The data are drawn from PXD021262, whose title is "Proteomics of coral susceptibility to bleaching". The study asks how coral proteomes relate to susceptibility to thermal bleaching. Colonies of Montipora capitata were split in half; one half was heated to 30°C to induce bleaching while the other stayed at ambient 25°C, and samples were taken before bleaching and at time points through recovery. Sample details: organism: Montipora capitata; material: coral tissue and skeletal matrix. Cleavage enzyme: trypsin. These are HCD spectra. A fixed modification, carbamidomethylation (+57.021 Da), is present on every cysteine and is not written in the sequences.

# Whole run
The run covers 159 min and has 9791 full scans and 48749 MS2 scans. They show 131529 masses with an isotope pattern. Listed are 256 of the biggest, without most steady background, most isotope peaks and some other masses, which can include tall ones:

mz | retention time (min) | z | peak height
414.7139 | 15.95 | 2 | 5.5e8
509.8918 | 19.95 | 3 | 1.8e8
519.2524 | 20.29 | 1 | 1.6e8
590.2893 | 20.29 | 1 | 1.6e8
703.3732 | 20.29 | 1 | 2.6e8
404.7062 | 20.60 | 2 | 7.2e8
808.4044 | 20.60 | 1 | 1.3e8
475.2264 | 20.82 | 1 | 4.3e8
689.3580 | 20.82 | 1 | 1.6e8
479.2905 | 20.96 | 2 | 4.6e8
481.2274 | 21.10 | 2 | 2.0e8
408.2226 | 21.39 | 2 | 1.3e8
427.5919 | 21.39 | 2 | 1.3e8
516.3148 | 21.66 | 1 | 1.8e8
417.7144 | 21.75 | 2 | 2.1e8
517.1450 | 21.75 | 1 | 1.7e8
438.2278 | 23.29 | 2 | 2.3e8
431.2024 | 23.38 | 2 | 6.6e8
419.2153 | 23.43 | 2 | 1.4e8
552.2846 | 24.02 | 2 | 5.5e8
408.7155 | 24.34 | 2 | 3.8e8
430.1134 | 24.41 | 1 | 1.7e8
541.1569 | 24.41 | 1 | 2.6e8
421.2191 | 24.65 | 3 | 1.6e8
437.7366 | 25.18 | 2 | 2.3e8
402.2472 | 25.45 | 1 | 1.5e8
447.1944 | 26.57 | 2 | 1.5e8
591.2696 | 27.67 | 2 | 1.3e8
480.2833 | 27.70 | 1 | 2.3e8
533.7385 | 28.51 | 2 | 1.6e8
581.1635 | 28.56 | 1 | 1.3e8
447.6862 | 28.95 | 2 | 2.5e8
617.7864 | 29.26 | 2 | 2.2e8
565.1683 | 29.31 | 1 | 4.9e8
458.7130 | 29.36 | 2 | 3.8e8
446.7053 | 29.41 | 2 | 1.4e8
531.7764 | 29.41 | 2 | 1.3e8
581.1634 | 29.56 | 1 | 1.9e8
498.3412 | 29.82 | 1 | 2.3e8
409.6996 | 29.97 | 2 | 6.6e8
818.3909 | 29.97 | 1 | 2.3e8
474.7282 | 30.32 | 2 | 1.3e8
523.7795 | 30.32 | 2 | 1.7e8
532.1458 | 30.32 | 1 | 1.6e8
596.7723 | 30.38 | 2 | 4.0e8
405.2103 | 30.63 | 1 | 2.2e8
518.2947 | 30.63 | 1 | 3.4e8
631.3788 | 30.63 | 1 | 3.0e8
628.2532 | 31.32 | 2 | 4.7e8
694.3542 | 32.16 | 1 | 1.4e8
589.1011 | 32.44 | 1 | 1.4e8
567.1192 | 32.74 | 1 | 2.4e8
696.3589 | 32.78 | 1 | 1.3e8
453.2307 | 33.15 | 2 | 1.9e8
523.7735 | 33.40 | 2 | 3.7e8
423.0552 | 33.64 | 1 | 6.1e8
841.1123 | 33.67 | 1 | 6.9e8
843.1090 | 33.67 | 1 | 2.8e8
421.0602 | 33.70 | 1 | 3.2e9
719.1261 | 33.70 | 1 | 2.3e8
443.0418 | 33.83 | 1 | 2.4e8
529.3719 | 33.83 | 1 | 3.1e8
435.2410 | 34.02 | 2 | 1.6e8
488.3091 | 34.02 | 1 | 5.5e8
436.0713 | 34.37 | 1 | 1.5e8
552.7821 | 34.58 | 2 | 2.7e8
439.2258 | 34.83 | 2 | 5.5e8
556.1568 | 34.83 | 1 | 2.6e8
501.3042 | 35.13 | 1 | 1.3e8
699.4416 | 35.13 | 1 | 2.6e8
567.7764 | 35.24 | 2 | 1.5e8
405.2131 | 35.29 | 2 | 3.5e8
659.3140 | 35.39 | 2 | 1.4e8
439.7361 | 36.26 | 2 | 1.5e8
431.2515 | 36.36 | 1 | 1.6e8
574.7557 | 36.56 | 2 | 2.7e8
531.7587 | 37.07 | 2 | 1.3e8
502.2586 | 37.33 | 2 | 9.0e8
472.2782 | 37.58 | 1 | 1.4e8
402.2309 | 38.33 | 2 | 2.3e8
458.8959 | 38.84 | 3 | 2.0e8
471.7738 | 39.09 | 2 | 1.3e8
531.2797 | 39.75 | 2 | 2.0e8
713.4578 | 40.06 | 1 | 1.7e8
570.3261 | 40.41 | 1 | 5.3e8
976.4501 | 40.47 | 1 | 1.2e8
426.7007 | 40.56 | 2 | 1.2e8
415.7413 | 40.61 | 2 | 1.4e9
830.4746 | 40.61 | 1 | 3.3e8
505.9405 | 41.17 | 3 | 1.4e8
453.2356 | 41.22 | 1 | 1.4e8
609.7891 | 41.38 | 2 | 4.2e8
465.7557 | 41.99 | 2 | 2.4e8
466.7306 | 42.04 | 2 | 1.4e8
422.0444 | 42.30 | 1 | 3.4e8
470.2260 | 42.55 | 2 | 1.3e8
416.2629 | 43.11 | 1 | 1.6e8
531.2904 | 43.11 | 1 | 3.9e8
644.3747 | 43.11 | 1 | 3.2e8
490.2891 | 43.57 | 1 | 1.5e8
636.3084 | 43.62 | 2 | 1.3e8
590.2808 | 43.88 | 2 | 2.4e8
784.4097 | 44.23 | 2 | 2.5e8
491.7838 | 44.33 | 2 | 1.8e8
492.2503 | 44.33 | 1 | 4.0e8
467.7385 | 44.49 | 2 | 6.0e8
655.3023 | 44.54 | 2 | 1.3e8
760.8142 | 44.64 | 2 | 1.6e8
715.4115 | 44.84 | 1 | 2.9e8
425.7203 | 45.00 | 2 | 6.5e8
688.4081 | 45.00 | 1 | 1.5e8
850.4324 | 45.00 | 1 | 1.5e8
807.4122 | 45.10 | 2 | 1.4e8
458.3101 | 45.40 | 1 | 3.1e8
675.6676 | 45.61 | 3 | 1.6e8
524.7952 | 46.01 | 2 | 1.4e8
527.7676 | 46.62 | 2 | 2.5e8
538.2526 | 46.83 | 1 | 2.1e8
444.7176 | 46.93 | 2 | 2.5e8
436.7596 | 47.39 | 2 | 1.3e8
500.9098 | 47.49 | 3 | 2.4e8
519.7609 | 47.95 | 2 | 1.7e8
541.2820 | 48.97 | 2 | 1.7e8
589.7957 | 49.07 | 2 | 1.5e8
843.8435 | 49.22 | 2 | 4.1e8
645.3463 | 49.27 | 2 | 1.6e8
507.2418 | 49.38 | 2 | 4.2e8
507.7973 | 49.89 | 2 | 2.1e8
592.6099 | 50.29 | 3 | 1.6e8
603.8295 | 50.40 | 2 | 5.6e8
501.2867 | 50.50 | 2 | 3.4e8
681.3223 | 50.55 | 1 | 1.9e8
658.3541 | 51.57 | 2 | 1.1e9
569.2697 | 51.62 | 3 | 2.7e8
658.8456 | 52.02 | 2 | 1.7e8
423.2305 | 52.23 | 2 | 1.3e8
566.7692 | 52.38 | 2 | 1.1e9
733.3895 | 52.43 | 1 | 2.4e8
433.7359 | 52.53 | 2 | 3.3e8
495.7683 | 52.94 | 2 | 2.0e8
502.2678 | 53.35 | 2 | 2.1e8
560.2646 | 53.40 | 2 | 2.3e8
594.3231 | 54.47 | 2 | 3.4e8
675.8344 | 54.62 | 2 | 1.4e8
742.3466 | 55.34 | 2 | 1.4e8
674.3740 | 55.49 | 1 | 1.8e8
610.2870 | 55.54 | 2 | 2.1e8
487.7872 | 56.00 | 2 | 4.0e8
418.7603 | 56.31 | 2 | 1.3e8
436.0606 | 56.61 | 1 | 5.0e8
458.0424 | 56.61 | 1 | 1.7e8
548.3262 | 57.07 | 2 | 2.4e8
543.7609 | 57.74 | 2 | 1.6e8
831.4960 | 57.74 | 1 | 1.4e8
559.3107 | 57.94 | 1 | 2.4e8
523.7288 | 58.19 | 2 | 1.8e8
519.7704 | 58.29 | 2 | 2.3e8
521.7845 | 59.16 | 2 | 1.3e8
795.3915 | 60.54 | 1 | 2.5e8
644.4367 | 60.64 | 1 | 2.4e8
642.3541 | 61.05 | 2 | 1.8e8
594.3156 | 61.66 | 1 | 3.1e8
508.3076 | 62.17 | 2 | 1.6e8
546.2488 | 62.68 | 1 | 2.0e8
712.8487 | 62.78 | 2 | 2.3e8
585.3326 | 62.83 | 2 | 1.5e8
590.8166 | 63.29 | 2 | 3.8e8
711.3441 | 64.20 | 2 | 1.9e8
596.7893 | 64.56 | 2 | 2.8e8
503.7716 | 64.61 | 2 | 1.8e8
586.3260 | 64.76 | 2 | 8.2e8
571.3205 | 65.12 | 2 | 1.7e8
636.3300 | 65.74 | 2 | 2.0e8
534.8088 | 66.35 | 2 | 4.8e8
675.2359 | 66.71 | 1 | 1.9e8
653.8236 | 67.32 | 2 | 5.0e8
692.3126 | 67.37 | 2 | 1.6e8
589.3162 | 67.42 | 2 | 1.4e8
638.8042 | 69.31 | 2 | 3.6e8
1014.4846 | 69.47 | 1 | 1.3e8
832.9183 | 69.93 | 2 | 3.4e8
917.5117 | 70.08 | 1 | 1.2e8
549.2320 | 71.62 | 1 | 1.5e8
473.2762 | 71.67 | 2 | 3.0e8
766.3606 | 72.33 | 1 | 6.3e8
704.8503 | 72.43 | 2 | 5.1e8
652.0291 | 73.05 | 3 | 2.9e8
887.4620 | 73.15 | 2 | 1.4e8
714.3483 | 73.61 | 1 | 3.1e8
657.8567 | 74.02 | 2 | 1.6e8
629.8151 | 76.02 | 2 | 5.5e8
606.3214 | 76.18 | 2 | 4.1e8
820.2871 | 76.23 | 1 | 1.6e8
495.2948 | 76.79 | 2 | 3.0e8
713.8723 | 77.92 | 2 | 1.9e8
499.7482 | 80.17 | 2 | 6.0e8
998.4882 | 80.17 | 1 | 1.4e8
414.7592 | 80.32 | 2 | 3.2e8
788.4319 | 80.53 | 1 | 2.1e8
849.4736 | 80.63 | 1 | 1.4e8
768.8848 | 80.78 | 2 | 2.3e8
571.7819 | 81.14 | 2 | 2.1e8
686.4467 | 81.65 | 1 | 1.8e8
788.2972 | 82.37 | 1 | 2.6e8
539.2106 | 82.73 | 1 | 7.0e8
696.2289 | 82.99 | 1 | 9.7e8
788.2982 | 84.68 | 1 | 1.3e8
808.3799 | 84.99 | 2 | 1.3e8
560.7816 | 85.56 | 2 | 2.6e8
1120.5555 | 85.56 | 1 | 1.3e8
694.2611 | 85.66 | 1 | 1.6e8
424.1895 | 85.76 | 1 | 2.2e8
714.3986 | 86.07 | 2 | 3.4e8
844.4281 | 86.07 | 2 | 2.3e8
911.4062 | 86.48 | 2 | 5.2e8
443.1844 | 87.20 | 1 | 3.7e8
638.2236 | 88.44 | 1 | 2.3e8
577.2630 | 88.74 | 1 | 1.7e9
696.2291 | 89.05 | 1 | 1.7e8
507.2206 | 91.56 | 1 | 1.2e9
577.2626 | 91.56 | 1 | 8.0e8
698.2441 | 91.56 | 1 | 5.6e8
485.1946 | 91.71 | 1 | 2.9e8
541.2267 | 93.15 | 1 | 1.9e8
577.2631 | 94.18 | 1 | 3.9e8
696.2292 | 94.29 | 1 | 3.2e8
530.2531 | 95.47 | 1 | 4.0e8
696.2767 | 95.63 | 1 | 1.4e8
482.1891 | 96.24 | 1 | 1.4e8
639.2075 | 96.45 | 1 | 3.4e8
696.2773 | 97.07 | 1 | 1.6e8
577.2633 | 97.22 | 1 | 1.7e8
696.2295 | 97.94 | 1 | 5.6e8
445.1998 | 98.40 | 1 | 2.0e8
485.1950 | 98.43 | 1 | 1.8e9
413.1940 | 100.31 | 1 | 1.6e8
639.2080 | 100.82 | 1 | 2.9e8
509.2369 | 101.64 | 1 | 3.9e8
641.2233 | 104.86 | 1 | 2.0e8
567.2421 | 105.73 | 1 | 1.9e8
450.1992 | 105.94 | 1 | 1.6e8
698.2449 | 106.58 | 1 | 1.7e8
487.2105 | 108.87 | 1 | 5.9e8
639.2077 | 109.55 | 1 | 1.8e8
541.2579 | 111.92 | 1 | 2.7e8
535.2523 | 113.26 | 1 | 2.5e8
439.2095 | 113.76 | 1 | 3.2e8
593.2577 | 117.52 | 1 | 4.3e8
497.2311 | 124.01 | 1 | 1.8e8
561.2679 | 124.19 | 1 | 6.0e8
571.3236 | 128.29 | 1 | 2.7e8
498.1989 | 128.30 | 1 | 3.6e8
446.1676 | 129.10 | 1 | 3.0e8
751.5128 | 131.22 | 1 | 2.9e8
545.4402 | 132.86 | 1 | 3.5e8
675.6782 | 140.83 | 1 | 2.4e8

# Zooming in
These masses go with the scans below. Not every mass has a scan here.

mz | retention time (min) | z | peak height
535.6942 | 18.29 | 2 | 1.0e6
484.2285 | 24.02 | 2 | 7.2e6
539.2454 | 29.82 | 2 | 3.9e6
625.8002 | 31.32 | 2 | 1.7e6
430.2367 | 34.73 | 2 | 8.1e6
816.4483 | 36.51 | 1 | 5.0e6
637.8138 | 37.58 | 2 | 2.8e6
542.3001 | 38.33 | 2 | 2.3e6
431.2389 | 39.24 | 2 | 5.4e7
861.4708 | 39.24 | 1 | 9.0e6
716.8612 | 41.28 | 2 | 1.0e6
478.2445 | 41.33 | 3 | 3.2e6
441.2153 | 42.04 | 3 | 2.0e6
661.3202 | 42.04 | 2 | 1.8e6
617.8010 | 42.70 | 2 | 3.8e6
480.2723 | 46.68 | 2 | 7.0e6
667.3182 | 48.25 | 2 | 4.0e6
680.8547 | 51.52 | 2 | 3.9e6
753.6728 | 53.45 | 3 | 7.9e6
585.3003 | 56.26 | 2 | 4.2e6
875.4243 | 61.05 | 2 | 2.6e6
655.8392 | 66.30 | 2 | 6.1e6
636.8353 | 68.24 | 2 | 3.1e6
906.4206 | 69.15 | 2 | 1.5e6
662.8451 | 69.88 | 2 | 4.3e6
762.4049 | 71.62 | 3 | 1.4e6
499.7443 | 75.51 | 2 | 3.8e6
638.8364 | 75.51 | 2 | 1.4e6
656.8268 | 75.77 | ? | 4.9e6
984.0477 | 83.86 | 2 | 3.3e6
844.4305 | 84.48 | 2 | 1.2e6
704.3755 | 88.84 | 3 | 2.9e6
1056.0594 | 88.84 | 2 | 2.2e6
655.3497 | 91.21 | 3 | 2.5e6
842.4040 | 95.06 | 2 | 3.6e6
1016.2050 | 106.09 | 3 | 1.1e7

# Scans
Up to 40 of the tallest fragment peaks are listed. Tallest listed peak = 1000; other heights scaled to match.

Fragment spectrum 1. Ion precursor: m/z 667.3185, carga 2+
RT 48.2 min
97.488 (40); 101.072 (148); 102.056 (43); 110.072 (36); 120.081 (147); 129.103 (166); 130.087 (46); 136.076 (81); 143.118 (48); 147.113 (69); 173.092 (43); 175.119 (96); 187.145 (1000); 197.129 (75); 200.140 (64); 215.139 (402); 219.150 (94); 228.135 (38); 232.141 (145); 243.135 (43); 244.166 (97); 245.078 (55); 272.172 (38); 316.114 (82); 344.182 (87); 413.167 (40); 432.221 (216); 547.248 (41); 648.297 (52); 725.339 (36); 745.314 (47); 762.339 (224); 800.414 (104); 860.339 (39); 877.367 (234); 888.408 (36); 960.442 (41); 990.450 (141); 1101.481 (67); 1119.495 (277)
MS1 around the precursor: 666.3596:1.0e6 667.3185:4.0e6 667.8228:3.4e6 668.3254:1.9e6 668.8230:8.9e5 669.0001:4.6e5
Proposed peptide: TIEIDNTDAEGR (firm, 99%)
Assigned peaks: {"102.06": "immonium E", "175.12": "y1", "187.15": "a2", "197.13": "b2-H2O", "215.14": "b2", "232.14": "y2", "243.14": "IE internal", "316.11": "DAE internal", "344.18": "b3", "432.22": "y4", "547.25": "y5", "648.30": "y6", "745.31": "y7-NH3", "762.34": "y7", "860.34": "y8-NH3", "877.37": "y8", "990.45": "y9", "1101.48": "y10-H2O", "1119.50": "y10"}

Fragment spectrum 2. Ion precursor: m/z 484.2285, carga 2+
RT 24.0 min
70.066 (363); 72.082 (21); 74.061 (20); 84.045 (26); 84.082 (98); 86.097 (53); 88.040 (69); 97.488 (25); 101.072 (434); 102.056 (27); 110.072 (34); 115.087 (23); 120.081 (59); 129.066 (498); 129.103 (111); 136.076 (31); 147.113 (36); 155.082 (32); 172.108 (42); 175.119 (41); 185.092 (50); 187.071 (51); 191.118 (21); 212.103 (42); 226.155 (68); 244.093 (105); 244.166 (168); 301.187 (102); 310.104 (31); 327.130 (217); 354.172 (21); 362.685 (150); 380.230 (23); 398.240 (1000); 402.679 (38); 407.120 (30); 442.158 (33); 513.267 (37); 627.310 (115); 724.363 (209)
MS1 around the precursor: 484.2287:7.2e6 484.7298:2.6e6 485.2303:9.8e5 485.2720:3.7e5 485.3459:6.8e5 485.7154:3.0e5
Proposed peptide: GADPNDPGPK (firm, 99%)
Assigned peaks: {"70.07": "immonium P", "84.08": "immonium K-NH3", "88.04": "immonium D", "101.07": "a2", "129.07": "b2", "129.10": "y1-H2O", "147.11": "y1", "155.08": "PG internal", "187.07": "AD internal", "212.10": "PN internal", "226.16": "y2-H2O", "244.09": "b3", "244.17": "y2", "301.19": "y3", "327.13": "DPN internal", "354.17": "y7-NH3 2+", "362.69": "y7 2+", "380.23": "y4-H2O", "398.24": "y4", "442.16": "DPND internal", "513.27": "y5", "627.31": "y6", "724.36": "y7"}

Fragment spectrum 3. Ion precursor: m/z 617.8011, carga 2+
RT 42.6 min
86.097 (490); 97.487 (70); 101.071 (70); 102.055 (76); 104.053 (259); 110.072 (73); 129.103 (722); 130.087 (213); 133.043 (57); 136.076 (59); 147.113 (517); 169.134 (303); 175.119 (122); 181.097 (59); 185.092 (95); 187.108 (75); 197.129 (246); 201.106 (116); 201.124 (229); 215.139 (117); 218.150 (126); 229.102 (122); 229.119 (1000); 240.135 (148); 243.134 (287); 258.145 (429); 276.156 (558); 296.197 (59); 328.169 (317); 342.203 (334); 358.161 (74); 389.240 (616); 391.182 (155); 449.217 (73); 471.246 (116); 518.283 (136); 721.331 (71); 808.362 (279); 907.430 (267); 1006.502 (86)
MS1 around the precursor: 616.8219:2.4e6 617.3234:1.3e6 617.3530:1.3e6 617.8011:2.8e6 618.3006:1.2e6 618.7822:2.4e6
Proposed peptide: MPVVSNSACAAK (firm, 99%)
Assigned peaks: {"104.05": "immonium M", "129.10": "y1-H2O", "130.09": "y1-NH3", "133.04": "immonium C(cam)", "147.11": "y1", "201.11": "a2", "201.12": "y2-NH3", "218.15": "y2", "229.10": "b2", "296.20": "PVV internal", "328.17": "b3", "449.22": "y4", "721.33": "y7", "808.36": "y8", "907.43": "y9", "1006.50": "y10"}

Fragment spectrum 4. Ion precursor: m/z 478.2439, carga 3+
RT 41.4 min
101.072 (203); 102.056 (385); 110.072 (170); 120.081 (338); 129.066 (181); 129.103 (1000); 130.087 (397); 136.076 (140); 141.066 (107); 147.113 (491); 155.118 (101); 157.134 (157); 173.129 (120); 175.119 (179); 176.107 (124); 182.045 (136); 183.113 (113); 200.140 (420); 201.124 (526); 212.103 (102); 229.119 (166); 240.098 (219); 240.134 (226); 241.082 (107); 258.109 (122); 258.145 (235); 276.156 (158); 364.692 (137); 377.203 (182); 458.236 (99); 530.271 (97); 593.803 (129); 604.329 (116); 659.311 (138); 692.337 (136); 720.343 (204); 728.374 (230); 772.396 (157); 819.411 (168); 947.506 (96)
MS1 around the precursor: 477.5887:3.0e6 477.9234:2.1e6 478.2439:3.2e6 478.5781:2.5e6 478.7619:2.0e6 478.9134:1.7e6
Proposed peptide: VEQEKVDLDTEK (firm, 99%)
Assigned peaks: {"101.07": "immonium Q", "102.06": "immonium E", "129.10": "y1-H2O", "130.09": "y1-NH3", "147.11": "y1", "201.12": "a2", "229.12": "b2", "258.15": "y2-H2O", "276.16": "y2", "377.20": "y3", "593.80": "y10-H2O 2+", "720.34": "y6", "819.41": "y7", "947.51": "y8"}

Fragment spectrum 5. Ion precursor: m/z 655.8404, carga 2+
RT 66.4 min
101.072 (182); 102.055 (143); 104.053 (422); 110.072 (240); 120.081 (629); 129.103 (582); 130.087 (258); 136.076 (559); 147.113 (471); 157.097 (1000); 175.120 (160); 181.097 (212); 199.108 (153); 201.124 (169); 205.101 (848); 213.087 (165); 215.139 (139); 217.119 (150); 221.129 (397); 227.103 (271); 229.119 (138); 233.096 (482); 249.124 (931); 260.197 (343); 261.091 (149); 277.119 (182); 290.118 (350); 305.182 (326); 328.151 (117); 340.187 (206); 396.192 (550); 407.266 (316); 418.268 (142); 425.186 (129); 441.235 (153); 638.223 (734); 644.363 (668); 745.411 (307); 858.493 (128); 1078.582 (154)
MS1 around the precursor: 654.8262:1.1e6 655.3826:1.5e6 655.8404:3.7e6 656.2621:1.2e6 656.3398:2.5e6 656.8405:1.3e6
Proposed peptide: TMGYITPEITGK (firm, 99%)
Assigned peaks: {"102.06": "immonium E", "104.05": "immonium M", "129.10": "y1-H2O", "130.09": "y1-NH3", "136.08": "immonium Y", "147.11": "y1", "205.10": "a2", "233.10": "b2", "290.12": "b3", "305.18": "y3", "328.15": "TPE internal", "340.19": "PEI internal", "418.27": "y4", "441.24": "ITPE internal", "644.36": "y6", "745.41": "y7", "858.49": "y8", "1078.58": "y10"}

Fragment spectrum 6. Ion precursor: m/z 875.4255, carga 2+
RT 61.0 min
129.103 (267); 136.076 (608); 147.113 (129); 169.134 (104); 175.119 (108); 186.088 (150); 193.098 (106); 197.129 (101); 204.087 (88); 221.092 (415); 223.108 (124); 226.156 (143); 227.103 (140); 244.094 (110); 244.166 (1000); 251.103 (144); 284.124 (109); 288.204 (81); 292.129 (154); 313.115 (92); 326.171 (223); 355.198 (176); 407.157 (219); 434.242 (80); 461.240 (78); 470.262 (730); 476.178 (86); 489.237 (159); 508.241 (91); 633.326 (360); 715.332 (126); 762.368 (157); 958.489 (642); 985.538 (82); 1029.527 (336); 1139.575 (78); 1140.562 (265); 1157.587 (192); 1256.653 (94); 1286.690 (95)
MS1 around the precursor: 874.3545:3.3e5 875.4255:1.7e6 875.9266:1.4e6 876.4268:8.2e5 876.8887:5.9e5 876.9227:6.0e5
Proposed peptide: not identified

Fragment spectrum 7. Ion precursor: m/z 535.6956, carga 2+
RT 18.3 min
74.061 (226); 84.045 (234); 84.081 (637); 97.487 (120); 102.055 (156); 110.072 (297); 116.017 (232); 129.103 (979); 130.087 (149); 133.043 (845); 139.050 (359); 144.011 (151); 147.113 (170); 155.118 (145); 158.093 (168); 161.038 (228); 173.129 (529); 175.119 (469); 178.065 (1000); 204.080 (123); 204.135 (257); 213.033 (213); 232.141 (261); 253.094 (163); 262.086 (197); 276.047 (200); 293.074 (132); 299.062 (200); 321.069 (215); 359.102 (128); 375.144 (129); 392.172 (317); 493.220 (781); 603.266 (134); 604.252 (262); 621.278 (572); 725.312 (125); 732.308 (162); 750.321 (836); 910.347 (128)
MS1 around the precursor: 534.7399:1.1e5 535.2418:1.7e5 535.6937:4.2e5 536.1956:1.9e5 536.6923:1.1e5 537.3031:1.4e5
Proposed peptide: CCEQTCGR (firm, 99%)
Assigned peaks: {"74.06": "immonium T", "84.05": "immonium E-H2O", "102.06": "immonium E", "133.04": "a1", "158.09": "y1-NH3", "175.12": "y1", "232.14": "y2", "262.09": "TC internal", "293.07": "a2", "321.07": "b2", "375.14": "y3-NH3", "392.17": "y3", "493.22": "y4", "603.27": "y5-H2O", "604.25": "y5-NH3", "621.28": "y5", "732.31": "y6-H2O", "750.32": "y6", "910.35": "y7"}

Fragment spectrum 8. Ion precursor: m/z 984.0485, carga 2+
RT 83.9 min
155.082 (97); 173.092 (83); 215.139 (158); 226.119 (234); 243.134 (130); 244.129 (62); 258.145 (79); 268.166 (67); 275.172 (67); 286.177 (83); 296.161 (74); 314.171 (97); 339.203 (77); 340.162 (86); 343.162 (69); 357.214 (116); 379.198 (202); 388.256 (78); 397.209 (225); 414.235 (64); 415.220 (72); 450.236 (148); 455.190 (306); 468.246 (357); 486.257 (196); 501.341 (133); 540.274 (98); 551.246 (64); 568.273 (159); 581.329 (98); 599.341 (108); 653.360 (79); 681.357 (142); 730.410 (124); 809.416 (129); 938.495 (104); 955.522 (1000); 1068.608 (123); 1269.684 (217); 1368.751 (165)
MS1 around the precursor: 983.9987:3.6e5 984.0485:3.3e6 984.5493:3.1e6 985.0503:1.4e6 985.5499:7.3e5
Proposed peptide: none found

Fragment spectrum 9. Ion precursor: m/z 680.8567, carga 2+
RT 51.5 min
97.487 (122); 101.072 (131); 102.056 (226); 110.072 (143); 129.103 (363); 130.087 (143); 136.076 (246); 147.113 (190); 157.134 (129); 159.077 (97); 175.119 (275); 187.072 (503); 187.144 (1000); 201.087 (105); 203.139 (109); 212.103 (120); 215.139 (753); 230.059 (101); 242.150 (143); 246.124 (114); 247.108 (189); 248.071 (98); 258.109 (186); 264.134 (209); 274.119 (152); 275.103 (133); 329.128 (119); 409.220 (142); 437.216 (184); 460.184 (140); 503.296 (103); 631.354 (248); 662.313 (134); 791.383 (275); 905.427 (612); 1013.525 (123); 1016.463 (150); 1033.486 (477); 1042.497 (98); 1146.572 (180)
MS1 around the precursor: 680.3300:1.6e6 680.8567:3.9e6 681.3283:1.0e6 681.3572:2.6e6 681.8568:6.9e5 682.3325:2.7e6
Proposed peptide: TLIQNCGANTIR (firm, 99%)
Assigned peaks: {"101.07": "immonium Q", "175.12": "y1", "187.14": "a2", "215.14": "b2", "242.15": "IQ internal", "503.30": "y4", "631.35": "y6", "791.38": "y7", "905.43": "y8", "1016.46": "y9-NH3", "1033.49": "y9", "1146.57": "y10"}

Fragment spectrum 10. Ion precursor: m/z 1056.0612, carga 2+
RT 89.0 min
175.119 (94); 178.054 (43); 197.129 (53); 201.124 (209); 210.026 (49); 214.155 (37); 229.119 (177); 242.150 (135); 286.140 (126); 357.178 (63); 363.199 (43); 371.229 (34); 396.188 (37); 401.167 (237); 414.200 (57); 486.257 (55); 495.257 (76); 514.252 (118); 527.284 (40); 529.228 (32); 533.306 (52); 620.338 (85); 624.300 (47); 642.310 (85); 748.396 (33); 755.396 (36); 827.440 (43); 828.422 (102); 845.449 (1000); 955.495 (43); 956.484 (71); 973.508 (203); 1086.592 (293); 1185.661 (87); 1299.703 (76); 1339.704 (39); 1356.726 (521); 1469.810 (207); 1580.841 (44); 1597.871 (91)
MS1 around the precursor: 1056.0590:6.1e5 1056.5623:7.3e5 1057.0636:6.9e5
Proposed peptide: DIGDIQIGNVLQPGASGLTSR (firm, 99%)
Assigned peaks: {"175.12": "y1", "201.12": "a2", "214.16": "IQ-CO internal", "229.12": "b2", "242.15": "IQ internal", "286.14": "b3", "357.18": "DIQ internal", "363.20": "y3", "401.17": "b4", "414.20": "GDIQ internal", "486.26": "a5", "514.25": "b5", "533.31": "y5", "620.34": "y6", "624.30": "b6-H2O", "642.31": "b6", "748.40": "y8", "755.40": "b7", "827.44": "y9-H2O", "828.42": "y9-NH3", "845.45": "y9", "955.50": "y10-H2O", "956.48": "y10-NH3", "973.51": "y10", "1086.59": "y11", "1185.66": "y12", "1299.70": "y13", "1339.70": "y14-NH3", "1356.73": "y14", "1469.81": "y15", "1580.84": "y16-NH3", "1597.87": "y16"}

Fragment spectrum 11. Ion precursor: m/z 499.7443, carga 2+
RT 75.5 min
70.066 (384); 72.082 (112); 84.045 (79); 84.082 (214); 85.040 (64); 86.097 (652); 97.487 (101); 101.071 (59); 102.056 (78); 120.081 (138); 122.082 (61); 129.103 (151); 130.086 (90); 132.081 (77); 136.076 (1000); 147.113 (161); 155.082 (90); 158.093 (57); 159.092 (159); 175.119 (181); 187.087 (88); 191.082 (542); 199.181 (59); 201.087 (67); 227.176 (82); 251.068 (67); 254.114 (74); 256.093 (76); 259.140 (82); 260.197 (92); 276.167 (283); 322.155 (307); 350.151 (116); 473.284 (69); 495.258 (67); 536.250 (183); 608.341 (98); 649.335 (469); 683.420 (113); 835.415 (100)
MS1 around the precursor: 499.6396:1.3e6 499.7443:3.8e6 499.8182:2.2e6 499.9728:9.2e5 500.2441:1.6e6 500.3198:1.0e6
Proposed peptide: YWLMETR (firm, 99%)
Assigned peaks: {"84.05": "immonium E-H2O", "86.10": "immonium L/I", "102.06": "immonium E", "136.08": "immonium Y", "158.09": "y1-NH3", "159.09": "immonium W", "175.12": "y1", "259.14": "y2-NH3", "276.17": "y2", "322.16": "a2", "350.15": "b2", "536.25": "y4", "649.34": "y5", "835.42": "y6"}

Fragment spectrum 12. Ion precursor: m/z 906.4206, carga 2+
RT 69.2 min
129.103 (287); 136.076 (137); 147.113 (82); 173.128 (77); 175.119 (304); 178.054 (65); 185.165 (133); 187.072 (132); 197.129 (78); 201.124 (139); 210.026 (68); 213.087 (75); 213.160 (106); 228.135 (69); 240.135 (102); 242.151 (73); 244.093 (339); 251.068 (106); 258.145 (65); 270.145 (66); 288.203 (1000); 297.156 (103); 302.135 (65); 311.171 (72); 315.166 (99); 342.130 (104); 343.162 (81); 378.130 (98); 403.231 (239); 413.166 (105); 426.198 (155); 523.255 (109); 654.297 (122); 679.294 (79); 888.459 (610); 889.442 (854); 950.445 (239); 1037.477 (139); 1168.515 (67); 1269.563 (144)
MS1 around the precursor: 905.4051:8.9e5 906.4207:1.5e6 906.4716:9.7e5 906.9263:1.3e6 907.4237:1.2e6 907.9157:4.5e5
Proposed peptide: DAGVTVTMSPAQMGSTMK (firm, 99%)
Assigned peaks: {"129.10": "y1-H2O", "147.11": "y1", "187.07": "b2", "228.14": "AGV internal", "240.14": "GVT-H2O internal", "244.09": "b3", "258.15": "GVT internal", "297.16": "PAQ internal", "315.17": "a4", "343.16": "b4", "426.20": "b5-H2O", "523.26": "y5", "654.30": "y6", "950.45": "y9", "1037.48": "y10", "1168.52": "y11", "1269.56": "y12"}

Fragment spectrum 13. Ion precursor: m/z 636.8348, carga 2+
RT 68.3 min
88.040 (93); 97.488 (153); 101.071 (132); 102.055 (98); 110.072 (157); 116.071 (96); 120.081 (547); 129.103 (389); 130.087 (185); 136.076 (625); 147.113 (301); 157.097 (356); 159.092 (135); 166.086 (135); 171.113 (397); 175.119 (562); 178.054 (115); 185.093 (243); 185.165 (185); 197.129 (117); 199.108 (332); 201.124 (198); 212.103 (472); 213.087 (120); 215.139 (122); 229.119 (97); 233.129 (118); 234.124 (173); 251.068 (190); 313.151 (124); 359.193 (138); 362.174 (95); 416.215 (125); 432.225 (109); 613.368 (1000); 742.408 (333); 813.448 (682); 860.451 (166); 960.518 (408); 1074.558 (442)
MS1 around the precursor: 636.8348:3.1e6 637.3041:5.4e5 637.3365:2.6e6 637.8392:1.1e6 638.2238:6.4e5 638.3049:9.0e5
Proposed peptide: TPNFAEPVLER (firm, 99%)
Assigned peaks: {"102.06": "immonium E", "120.08": "immonium F", "171.11": "a2", "175.12": "y1", "197.13": "PV internal", "199.11": "b2", "212.10": "PN internal", "313.15": "b3", "613.37": "y5", "742.41": "y6", "813.45": "y7", "960.52": "y8", "1074.56": "y9"}

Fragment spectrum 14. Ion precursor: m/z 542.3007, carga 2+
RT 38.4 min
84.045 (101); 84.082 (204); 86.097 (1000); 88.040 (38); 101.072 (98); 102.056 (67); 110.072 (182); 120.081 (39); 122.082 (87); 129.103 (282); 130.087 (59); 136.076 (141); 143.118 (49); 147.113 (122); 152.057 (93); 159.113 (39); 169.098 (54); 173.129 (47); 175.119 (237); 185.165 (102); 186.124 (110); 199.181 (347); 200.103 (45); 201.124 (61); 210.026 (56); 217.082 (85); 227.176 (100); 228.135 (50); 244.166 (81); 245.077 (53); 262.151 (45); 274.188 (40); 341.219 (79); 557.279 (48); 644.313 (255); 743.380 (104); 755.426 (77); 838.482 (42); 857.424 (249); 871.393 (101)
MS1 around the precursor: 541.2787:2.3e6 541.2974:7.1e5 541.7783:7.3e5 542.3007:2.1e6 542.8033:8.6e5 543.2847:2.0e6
Proposed peptide: IINVSSSAHR (firm, 99%)
Assigned peaks: {"86.10": "immonium L/I", "110.07": "immonium H", "175.12": "y1", "199.18": "a2", "227.18": "b2", "228.14": "IN internal", "341.22": "b3", "557.28": "y5", "644.31": "y6", "743.38": "y7", "857.42": "y8"}

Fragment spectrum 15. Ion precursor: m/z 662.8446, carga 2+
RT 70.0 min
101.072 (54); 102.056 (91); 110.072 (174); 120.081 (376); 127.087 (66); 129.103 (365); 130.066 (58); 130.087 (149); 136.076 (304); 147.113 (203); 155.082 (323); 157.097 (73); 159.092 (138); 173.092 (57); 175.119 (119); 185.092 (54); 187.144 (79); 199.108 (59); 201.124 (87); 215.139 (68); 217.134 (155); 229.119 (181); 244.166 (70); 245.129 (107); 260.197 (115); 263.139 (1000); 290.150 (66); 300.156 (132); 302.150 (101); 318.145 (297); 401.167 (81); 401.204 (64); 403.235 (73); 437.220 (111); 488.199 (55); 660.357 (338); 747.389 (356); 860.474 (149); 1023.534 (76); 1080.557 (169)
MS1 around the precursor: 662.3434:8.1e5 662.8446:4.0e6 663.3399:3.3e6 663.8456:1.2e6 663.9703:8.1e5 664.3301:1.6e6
Proposed peptide: FPGYLSPSSEIK (firm, 99%)
Assigned peaks: {"102.06": "immonium E", "120.08": "immonium F", "129.10": "y1-H2O", "130.09": "y1-NH3", "136.08": "immonium Y", "147.11": "y1", "217.13": "a2", "245.13": "b2", "260.20": "y2", "302.15": "b3", "318.15": "PGY internal", "401.17": "PSSE internal", "660.36": "y6", "747.39": "y7", "860.47": "y8", "1023.53": "y9", "1080.56": "y10"}

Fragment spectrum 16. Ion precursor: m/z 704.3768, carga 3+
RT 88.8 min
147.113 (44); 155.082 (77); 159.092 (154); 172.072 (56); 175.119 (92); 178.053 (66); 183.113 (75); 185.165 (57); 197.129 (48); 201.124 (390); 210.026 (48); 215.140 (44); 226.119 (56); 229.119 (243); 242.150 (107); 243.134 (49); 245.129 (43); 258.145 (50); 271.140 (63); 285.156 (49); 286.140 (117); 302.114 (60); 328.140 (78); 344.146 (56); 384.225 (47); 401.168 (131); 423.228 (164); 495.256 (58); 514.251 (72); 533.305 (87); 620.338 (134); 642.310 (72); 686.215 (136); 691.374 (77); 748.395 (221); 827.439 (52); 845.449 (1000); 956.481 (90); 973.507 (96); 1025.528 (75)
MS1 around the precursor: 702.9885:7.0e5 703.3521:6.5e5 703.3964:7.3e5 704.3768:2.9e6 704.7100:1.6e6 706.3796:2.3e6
Same neutral mass as scan 10, in a different charge state and at about the same time. Shared peaks include scan 10's b5, b6, y1, y5, y6, y8, y9 and y10.
Proposed peptide: DIGDIQIGNVLQPGASGLTSR (firm, 99%)
Assigned peaks: {"155.08": "PG internal", "172.07": "GN internal", "175.12": "y1", "197.13": "LT-H2O internal", "201.12": "a2", "215.14": "LT internal", "226.12": "QP internal", "229.12": "b2", "242.15": "IQ internal", "258.15": "a3", "271.14": "GNV internal", "285.16": "IGN internal", "286.14": "b3", "384.23": "IGNV internal", "401.17": "b4", "423.23": "y9 2+", "514.25": "b5", "533.31": "y5", "620.34": "y6", "642.31": "b6", "691.37": "y7", "748.40": "y8", "827.44": "y9-H2O", "845.45": "y9", "956.48": "y10-NH3", "973.51": "y10", "1025.53": "b10"}

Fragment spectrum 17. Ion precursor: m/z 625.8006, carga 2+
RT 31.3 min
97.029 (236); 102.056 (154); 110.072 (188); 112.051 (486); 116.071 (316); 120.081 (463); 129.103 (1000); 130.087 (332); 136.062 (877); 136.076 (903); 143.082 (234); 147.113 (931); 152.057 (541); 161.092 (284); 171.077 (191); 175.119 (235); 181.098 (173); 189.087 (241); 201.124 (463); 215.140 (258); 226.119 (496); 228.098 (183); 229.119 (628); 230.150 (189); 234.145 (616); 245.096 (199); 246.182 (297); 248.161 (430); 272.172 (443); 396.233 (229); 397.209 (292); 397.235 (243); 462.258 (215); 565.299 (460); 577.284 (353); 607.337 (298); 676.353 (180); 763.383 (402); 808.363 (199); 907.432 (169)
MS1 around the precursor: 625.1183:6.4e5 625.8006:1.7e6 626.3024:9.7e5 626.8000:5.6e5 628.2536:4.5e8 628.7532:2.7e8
Against scan 3, the neutral mass is about 16.00 Da heavier. Recurring here: scan 3's y1, y8 and y9. Moved by the same mass: scan 3's b2 to 245.10.
Proposed peptide: M(ox)PVVSNSACAAK (good, 90%)
Assigned peaks: {"129.10": "y1-H2O", "130.09": "y1-NH3", "147.11": "y1", "181.10": "b2-CH4SO", "201.12": "y2-NH3", "245.10": "b2", "808.36": "y8", "907.43": "y9"}

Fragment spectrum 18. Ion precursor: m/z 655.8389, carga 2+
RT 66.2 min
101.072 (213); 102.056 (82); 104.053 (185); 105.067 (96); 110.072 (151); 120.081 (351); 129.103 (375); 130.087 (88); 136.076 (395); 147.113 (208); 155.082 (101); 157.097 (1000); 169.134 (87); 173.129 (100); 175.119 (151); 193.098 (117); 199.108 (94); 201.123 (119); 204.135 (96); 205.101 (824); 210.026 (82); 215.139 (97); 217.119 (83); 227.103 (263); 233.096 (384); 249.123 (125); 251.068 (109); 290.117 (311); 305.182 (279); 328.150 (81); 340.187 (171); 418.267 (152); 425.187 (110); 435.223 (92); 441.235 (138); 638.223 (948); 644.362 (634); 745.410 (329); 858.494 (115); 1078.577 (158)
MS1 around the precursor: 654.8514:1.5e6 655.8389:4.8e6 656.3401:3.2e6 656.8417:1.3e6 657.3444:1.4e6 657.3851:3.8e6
Same precursor as scan 5 and at about the same time. The peaks in common include scan 5's b3, y1, y3, y4, y6, y7, y8 and y10.
Proposed peptide: TMGYITPEITGK (firm, 99%)
Assigned peaks: {"102.06": "immonium E", "104.05": "immonium M", "129.10": "y1-H2O", "130.09": "y1-NH3", "136.08": "immonium Y", "147.11": "y1", "199.11": "TP internal", "204.14": "y2", "205.10": "a2", "215.14": "IT internal", "227.10": "PE internal", "233.10": "b2", "290.12": "b3", "305.18": "y3", "328.15": "TPE internal", "340.19": "PEI internal", "418.27": "y4", "435.22": "GYIT internal", "441.24": "ITPE internal", "644.36": "y6", "745.41": "y7", "858.49": "y8", "1078.58": "y10"}

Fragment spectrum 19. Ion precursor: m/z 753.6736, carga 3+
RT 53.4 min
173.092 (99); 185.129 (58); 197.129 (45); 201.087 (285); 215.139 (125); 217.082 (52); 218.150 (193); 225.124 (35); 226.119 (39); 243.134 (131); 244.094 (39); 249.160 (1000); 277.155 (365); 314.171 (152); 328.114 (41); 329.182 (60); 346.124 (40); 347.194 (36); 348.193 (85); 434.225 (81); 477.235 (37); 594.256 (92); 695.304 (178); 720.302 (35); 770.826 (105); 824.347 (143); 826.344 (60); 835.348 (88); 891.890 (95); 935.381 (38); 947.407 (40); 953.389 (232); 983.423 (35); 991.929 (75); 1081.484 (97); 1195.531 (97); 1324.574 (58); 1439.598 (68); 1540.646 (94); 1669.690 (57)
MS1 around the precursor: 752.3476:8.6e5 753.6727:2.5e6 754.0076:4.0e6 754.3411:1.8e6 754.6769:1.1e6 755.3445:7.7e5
Proposed peptide: no reliable match

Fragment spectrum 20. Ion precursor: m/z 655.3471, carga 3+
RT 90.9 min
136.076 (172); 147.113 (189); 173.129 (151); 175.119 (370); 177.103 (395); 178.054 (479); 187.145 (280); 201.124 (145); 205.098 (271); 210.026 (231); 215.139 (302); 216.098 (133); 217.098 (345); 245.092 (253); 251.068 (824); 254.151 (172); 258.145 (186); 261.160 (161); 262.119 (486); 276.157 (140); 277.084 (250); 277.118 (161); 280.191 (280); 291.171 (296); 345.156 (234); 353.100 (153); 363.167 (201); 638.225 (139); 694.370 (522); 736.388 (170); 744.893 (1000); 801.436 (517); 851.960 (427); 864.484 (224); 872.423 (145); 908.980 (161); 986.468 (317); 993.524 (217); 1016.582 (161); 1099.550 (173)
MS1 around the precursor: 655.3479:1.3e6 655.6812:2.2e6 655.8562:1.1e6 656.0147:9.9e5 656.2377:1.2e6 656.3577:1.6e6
Proposed peptide: unknown

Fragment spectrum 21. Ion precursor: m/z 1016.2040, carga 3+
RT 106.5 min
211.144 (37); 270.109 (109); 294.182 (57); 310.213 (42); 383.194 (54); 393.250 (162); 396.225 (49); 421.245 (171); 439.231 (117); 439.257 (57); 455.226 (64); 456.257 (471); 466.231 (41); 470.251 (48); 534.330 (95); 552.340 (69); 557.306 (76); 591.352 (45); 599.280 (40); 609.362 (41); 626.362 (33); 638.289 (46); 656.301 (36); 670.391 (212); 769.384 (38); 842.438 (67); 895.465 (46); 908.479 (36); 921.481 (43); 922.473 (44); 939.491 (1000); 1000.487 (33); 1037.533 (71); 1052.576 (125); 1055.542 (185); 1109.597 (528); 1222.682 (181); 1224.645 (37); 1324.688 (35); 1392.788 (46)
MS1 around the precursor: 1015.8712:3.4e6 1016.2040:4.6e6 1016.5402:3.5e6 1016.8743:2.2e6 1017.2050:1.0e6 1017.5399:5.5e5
Proposed peptide: none found

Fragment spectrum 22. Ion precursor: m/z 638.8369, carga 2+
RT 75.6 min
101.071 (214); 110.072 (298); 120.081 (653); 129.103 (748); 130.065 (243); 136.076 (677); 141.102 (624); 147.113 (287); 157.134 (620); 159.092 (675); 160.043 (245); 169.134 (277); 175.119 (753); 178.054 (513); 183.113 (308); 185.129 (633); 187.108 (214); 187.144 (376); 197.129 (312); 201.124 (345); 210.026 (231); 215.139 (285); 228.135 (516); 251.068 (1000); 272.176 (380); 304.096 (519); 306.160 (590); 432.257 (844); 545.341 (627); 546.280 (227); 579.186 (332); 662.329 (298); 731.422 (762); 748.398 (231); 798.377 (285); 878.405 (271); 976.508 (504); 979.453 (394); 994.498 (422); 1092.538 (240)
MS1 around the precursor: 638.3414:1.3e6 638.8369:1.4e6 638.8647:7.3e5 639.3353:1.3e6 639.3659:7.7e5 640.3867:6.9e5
Proposed peptide: LALTTDLQDMR (firm, 98%)
Assigned peaks: {"101.07": "immonium Q", "157.13": "a2", "175.12": "y1", "185.13": "b2", "306.16": "y2", "662.33": "y5", "878.41": "y7", "979.45": "y8", "1092.54": "y9"}

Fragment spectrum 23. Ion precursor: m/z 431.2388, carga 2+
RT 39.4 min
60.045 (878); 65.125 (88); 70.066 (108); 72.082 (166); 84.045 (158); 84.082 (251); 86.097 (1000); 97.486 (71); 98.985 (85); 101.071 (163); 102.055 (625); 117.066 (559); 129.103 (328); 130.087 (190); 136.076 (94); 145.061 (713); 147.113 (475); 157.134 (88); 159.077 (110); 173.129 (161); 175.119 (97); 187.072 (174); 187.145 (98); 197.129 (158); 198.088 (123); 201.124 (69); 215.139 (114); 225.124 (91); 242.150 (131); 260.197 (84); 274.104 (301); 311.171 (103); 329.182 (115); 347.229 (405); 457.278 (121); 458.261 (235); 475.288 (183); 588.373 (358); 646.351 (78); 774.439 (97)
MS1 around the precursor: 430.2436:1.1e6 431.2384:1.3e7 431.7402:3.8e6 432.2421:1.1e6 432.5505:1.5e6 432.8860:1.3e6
Proposed peptide: SGEIQSLK (firm, 99%)
Assigned peaks: {"60.05": "a1", "84.05": "immonium E-H2O", "84.08": "immonium K-NH3", "86.10": "immonium L/I", "101.07": "immonium Q", "102.06": "immonium E", "117.07": "a2", "129.10": "y1-H2O", "130.09": "y1-NH3", "145.06": "b2", "147.11": "y1", "159.08": "GE-CO internal", "173.13": "SL-CO internal", "187.07": "GE internal", "201.12": "SL internal", "242.15": "IQ internal", "260.20": "y2", "274.10": "b3", "311.17": "IQS-H2O internal", "329.18": "IQS internal", "347.23": "y3", "457.28": "y4-H2O", "458.26": "y4-NH3", "475.29": "y4", "588.37": "y5", "774.44": "y7"}

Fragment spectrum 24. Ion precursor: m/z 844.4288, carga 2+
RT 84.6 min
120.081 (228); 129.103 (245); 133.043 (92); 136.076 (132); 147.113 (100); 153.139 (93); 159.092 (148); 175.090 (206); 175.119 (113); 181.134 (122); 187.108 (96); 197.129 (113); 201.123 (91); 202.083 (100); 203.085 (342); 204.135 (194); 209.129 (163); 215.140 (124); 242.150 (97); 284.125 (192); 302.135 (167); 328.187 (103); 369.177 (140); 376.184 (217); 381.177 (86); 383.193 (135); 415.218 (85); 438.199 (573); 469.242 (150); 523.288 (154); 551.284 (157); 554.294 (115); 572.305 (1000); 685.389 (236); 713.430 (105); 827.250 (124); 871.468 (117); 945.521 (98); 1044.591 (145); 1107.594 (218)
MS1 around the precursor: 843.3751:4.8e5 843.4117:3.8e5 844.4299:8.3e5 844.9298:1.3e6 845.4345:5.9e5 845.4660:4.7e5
Proposed peptide: MAVNSSNLWLPVGDGK (good, 90%)
Assigned peaks: {"129.10": "y1-H2O", "147.11": "y1", "159.09": "immonium W", "175.09": "a2", "187.11": "y2-NH3", "197.13": "PV internal", "202.08": "NS internal", "203.09": "b2", "204.14": "y2", "302.14": "y3-NH3", "369.18": "PVGD internal", "376.18": "y4", "554.29": "y6-H2O", "572.31": "y6", "685.39": "y7", "871.47": "y8"}

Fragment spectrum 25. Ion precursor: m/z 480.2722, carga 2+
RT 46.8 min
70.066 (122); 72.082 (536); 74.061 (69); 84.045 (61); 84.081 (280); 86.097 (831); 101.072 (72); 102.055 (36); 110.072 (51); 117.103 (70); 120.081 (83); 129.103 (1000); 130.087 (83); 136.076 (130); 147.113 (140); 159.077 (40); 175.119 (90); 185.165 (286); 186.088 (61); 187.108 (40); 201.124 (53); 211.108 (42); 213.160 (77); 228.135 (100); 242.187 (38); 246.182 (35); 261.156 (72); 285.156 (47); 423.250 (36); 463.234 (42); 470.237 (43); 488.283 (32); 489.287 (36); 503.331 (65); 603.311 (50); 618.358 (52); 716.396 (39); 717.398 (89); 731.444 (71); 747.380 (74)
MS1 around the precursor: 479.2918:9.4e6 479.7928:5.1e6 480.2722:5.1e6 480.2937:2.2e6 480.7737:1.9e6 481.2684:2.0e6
Proposed peptide: IVANVNAMK (tentative, 40%)
Assigned peaks: {"72.08": "immonium V", "84.08": "immonium K-NH3", "86.10": "immonium L/I", "129.10": "y1-H2O", "130.09": "y1-NH3", "147.11": "y1", "185.17": "a2", "213.16": "b2", "285.16": "VAN internal", "463.23": "y4", "747.38": "y7"}

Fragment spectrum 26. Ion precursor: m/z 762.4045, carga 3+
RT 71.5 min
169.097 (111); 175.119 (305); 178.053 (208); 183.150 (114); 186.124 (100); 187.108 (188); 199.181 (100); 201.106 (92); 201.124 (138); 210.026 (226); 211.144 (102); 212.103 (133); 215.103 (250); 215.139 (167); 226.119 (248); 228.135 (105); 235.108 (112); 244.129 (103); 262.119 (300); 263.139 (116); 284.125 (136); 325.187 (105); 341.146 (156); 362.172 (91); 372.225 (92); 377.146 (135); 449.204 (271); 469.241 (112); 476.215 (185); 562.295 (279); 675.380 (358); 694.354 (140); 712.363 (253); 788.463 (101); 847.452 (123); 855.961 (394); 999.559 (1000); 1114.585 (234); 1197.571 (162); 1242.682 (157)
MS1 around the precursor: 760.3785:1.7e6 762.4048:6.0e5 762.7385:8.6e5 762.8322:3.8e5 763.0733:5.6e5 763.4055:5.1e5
Proposed peptide: VDFNVPQDKKDPNIITNTAR (firm, 99%)
Assigned peaks: {"175.12": "y1", "187.11": "a2", "212.10": "PN internal", "215.10": "b2", "215.14": "IT internal", "226.12": "PQ internal", "228.14": "NI internal", "244.13": "DK internal", "262.12": "FN internal", "325.19": "VPQ internal", "341.15": "PQD internal", "362.17": "b3", "372.23": "DKK internal", "377.15": "DFN internal", "469.24": "PQDK internal", "476.22": "b4", "562.30": "y5", "675.38": "y6", "712.36": "PQDKKD internal", "788.46": "y7", "847.45": "y15-NH3 2+", "855.96": "y15 2+", "999.56": "y9", "1114.59": "y10", "1242.68": "y11"}

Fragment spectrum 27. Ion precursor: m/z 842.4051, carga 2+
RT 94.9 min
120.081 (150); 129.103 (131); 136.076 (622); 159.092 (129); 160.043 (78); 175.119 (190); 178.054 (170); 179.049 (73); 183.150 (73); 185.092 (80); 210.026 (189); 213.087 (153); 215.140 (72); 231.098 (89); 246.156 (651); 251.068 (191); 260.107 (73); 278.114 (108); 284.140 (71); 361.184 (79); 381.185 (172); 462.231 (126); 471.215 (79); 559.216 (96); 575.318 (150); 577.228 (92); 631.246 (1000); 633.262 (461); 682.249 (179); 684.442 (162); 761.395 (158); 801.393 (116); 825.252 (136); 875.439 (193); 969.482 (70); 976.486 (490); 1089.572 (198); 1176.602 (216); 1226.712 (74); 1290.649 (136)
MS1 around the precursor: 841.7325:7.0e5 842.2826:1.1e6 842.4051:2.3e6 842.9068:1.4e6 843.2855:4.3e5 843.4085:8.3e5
Proposed peptide: ETYNSLTNWLTDAR (firm, 99%)
Assigned peaks: {"136.08": "immonium Y", "159.09": "immonium W", "175.12": "y1", "213.09": "b2-H2O", "215.14": "LT internal", "231.10": "b2", "246.16": "y2", "278.11": "YN internal", "361.18": "y3", "462.23": "y4", "575.32": "y5", "577.23": "b5-H2O", "761.40": "y6", "875.44": "y7", "976.49": "y8", "1089.57": "y9", "1176.60": "y10", "1290.65": "y11"}

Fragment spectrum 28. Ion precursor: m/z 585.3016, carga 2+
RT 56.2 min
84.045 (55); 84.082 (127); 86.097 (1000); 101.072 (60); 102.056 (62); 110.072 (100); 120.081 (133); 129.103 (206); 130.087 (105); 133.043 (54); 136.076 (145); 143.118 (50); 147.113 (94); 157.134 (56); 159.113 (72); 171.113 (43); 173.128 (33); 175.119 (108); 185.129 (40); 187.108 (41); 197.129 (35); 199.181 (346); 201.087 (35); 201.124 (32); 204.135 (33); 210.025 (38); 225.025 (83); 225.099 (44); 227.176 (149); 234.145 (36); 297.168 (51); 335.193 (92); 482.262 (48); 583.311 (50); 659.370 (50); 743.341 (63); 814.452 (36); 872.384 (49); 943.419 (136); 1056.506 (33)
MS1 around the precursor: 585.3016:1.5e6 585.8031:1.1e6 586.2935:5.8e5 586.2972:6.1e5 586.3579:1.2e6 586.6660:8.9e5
Proposed peptide: ILAECTFTSK (firm, 99%)
Assigned peaks: {"84.05": "immonium E-H2O", "84.08": "immonium K-NH3", "86.10": "immonium L/I", "102.06": "immonium E", "120.08": "immonium F", "129.10": "y1-H2O", "130.09": "y1-NH3", "133.04": "immonium C(cam)", "147.11": "y1", "157.13": "LA-CO internal", "185.13": "LA internal", "199.18": "a2", "201.09": "AE internal", "227.18": "b2", "234.15": "y2", "335.19": "y3", "482.26": "y4", "583.31": "y5", "743.34": "y6", "872.38": "y7", "943.42": "y8", "1056.51": "y9"}

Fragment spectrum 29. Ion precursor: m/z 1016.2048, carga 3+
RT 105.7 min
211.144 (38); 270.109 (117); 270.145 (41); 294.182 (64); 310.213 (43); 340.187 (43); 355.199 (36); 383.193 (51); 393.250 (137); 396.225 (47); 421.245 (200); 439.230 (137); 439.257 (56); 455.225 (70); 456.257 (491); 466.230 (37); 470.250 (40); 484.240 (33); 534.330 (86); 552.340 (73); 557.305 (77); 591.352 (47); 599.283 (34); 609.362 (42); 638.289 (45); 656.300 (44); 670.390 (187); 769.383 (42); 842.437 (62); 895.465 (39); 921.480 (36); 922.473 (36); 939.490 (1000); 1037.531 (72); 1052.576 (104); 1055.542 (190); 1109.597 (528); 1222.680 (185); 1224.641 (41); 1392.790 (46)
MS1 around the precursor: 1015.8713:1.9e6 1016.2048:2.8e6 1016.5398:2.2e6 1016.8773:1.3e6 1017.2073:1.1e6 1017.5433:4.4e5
Proposed peptide: unidentified

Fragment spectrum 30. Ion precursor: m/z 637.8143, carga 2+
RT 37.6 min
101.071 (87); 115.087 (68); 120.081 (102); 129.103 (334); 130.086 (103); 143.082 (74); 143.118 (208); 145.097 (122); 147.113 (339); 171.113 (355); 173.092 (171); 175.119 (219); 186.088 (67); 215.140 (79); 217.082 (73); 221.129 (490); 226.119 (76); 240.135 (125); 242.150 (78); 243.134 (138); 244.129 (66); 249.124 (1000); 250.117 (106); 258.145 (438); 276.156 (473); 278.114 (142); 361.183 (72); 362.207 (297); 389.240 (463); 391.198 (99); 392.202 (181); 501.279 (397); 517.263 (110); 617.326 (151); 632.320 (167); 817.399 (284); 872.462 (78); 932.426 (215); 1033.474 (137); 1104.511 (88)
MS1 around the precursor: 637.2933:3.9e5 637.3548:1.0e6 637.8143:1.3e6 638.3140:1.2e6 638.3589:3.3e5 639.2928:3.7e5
Proposed peptide: VAATDGQMPQTR (firm, 99%)
Assigned peaks: {"101.07": "immonium Q", "143.12": "a2", "171.11": "b2", "175.12": "y1", "226.12": "AAT-H2O internal", "242.15": "b3", "244.13": "AAT internal", "501.28": "y4", "632.32": "y5", "817.40": "y7", "932.43": "y8", "1033.47": "y9", "1104.51": "y10"}

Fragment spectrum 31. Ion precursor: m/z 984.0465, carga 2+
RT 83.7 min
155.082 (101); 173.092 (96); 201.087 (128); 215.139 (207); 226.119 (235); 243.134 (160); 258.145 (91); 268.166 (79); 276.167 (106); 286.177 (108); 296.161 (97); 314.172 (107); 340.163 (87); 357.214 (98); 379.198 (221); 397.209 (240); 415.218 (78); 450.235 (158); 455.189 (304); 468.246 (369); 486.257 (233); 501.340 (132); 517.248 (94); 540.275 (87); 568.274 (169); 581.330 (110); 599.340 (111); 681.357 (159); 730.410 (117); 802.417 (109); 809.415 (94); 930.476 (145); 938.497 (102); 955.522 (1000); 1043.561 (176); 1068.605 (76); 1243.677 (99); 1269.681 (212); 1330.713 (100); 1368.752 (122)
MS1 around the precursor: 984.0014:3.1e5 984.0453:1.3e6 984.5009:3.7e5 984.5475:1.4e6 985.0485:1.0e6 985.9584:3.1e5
Proposed peptide: no confident match

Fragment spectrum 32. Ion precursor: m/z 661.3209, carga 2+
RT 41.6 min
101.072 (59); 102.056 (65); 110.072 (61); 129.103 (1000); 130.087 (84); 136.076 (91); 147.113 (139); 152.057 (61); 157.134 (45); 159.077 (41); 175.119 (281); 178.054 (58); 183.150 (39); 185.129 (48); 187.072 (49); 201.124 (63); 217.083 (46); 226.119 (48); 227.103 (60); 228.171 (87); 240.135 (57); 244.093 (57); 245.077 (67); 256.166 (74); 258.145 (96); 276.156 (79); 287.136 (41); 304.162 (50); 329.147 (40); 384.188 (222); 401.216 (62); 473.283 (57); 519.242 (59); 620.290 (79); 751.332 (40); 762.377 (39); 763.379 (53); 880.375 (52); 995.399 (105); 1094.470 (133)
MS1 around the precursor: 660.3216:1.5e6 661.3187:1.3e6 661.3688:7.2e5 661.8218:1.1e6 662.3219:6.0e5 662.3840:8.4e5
Proposed peptide: VKVDEMTGADEK (firm, 99%)
Assigned peaks: {"102.06": "immonium E", "129.10": "y1-H2O", "130.09": "y1-NH3", "147.11": "y1", "228.17": "b2", "244.09": "GAD internal", "258.15": "y2-H2O", "276.16": "y2", "519.24": "y5", "620.29": "y6", "751.33": "y7", "880.38": "y8", "995.40": "y9", "1094.47": "y10"}

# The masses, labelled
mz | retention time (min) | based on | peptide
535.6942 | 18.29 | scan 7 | CCEQTCGR
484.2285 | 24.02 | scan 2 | GADPNDPGPK
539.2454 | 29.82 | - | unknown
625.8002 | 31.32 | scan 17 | M(ox)PVVSNSACAAK
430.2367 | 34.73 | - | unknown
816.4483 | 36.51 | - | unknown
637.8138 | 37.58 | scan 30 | VAATDGQMPQTR
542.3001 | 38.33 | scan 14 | IINVSSSAHR
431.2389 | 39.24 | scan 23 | SGEIQSLK
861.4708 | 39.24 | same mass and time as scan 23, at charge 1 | SGEIQSLK
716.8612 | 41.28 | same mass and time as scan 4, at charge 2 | VEQEKVDLDTEK
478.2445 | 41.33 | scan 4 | VEQEKVDLDTEK
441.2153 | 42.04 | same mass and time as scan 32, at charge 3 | VKVDEMTGADEK
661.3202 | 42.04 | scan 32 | VKVDEMTGADEK
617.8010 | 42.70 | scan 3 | MPVVSNSACAAK
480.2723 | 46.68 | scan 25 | IVANVNAMK (only a guess)
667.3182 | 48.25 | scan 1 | TIEIDNTDAEGR
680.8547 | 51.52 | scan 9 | TLIQNCGANTIR
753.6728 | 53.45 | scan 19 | unknown
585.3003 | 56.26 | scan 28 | ILAECTFTSK
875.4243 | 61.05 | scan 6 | unknown
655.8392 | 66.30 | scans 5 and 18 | TMGYITPEITGK
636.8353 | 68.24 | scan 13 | TPNFAEPVLER
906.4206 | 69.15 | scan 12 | DAGVTVTMSPAQMGSTMK
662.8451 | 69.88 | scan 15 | FPGYLSPSSEIK
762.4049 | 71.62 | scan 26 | VDFNVPQDKKDPNIITNTAR
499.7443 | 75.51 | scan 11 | YWLMETR
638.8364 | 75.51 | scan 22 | LALTTDLQDMR
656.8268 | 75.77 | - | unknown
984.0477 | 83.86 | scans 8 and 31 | unknown
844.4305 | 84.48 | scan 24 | MAVNSSNLWLPVGDGK
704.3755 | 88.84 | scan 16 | DIGDIQIGNVLQPGASGLTSR
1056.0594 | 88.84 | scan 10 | DIGDIQIGNVLQPGASGLTSR
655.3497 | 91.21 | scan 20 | unknown
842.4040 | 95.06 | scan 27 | ETYNSLTNWLTDAR
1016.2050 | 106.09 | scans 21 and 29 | unknown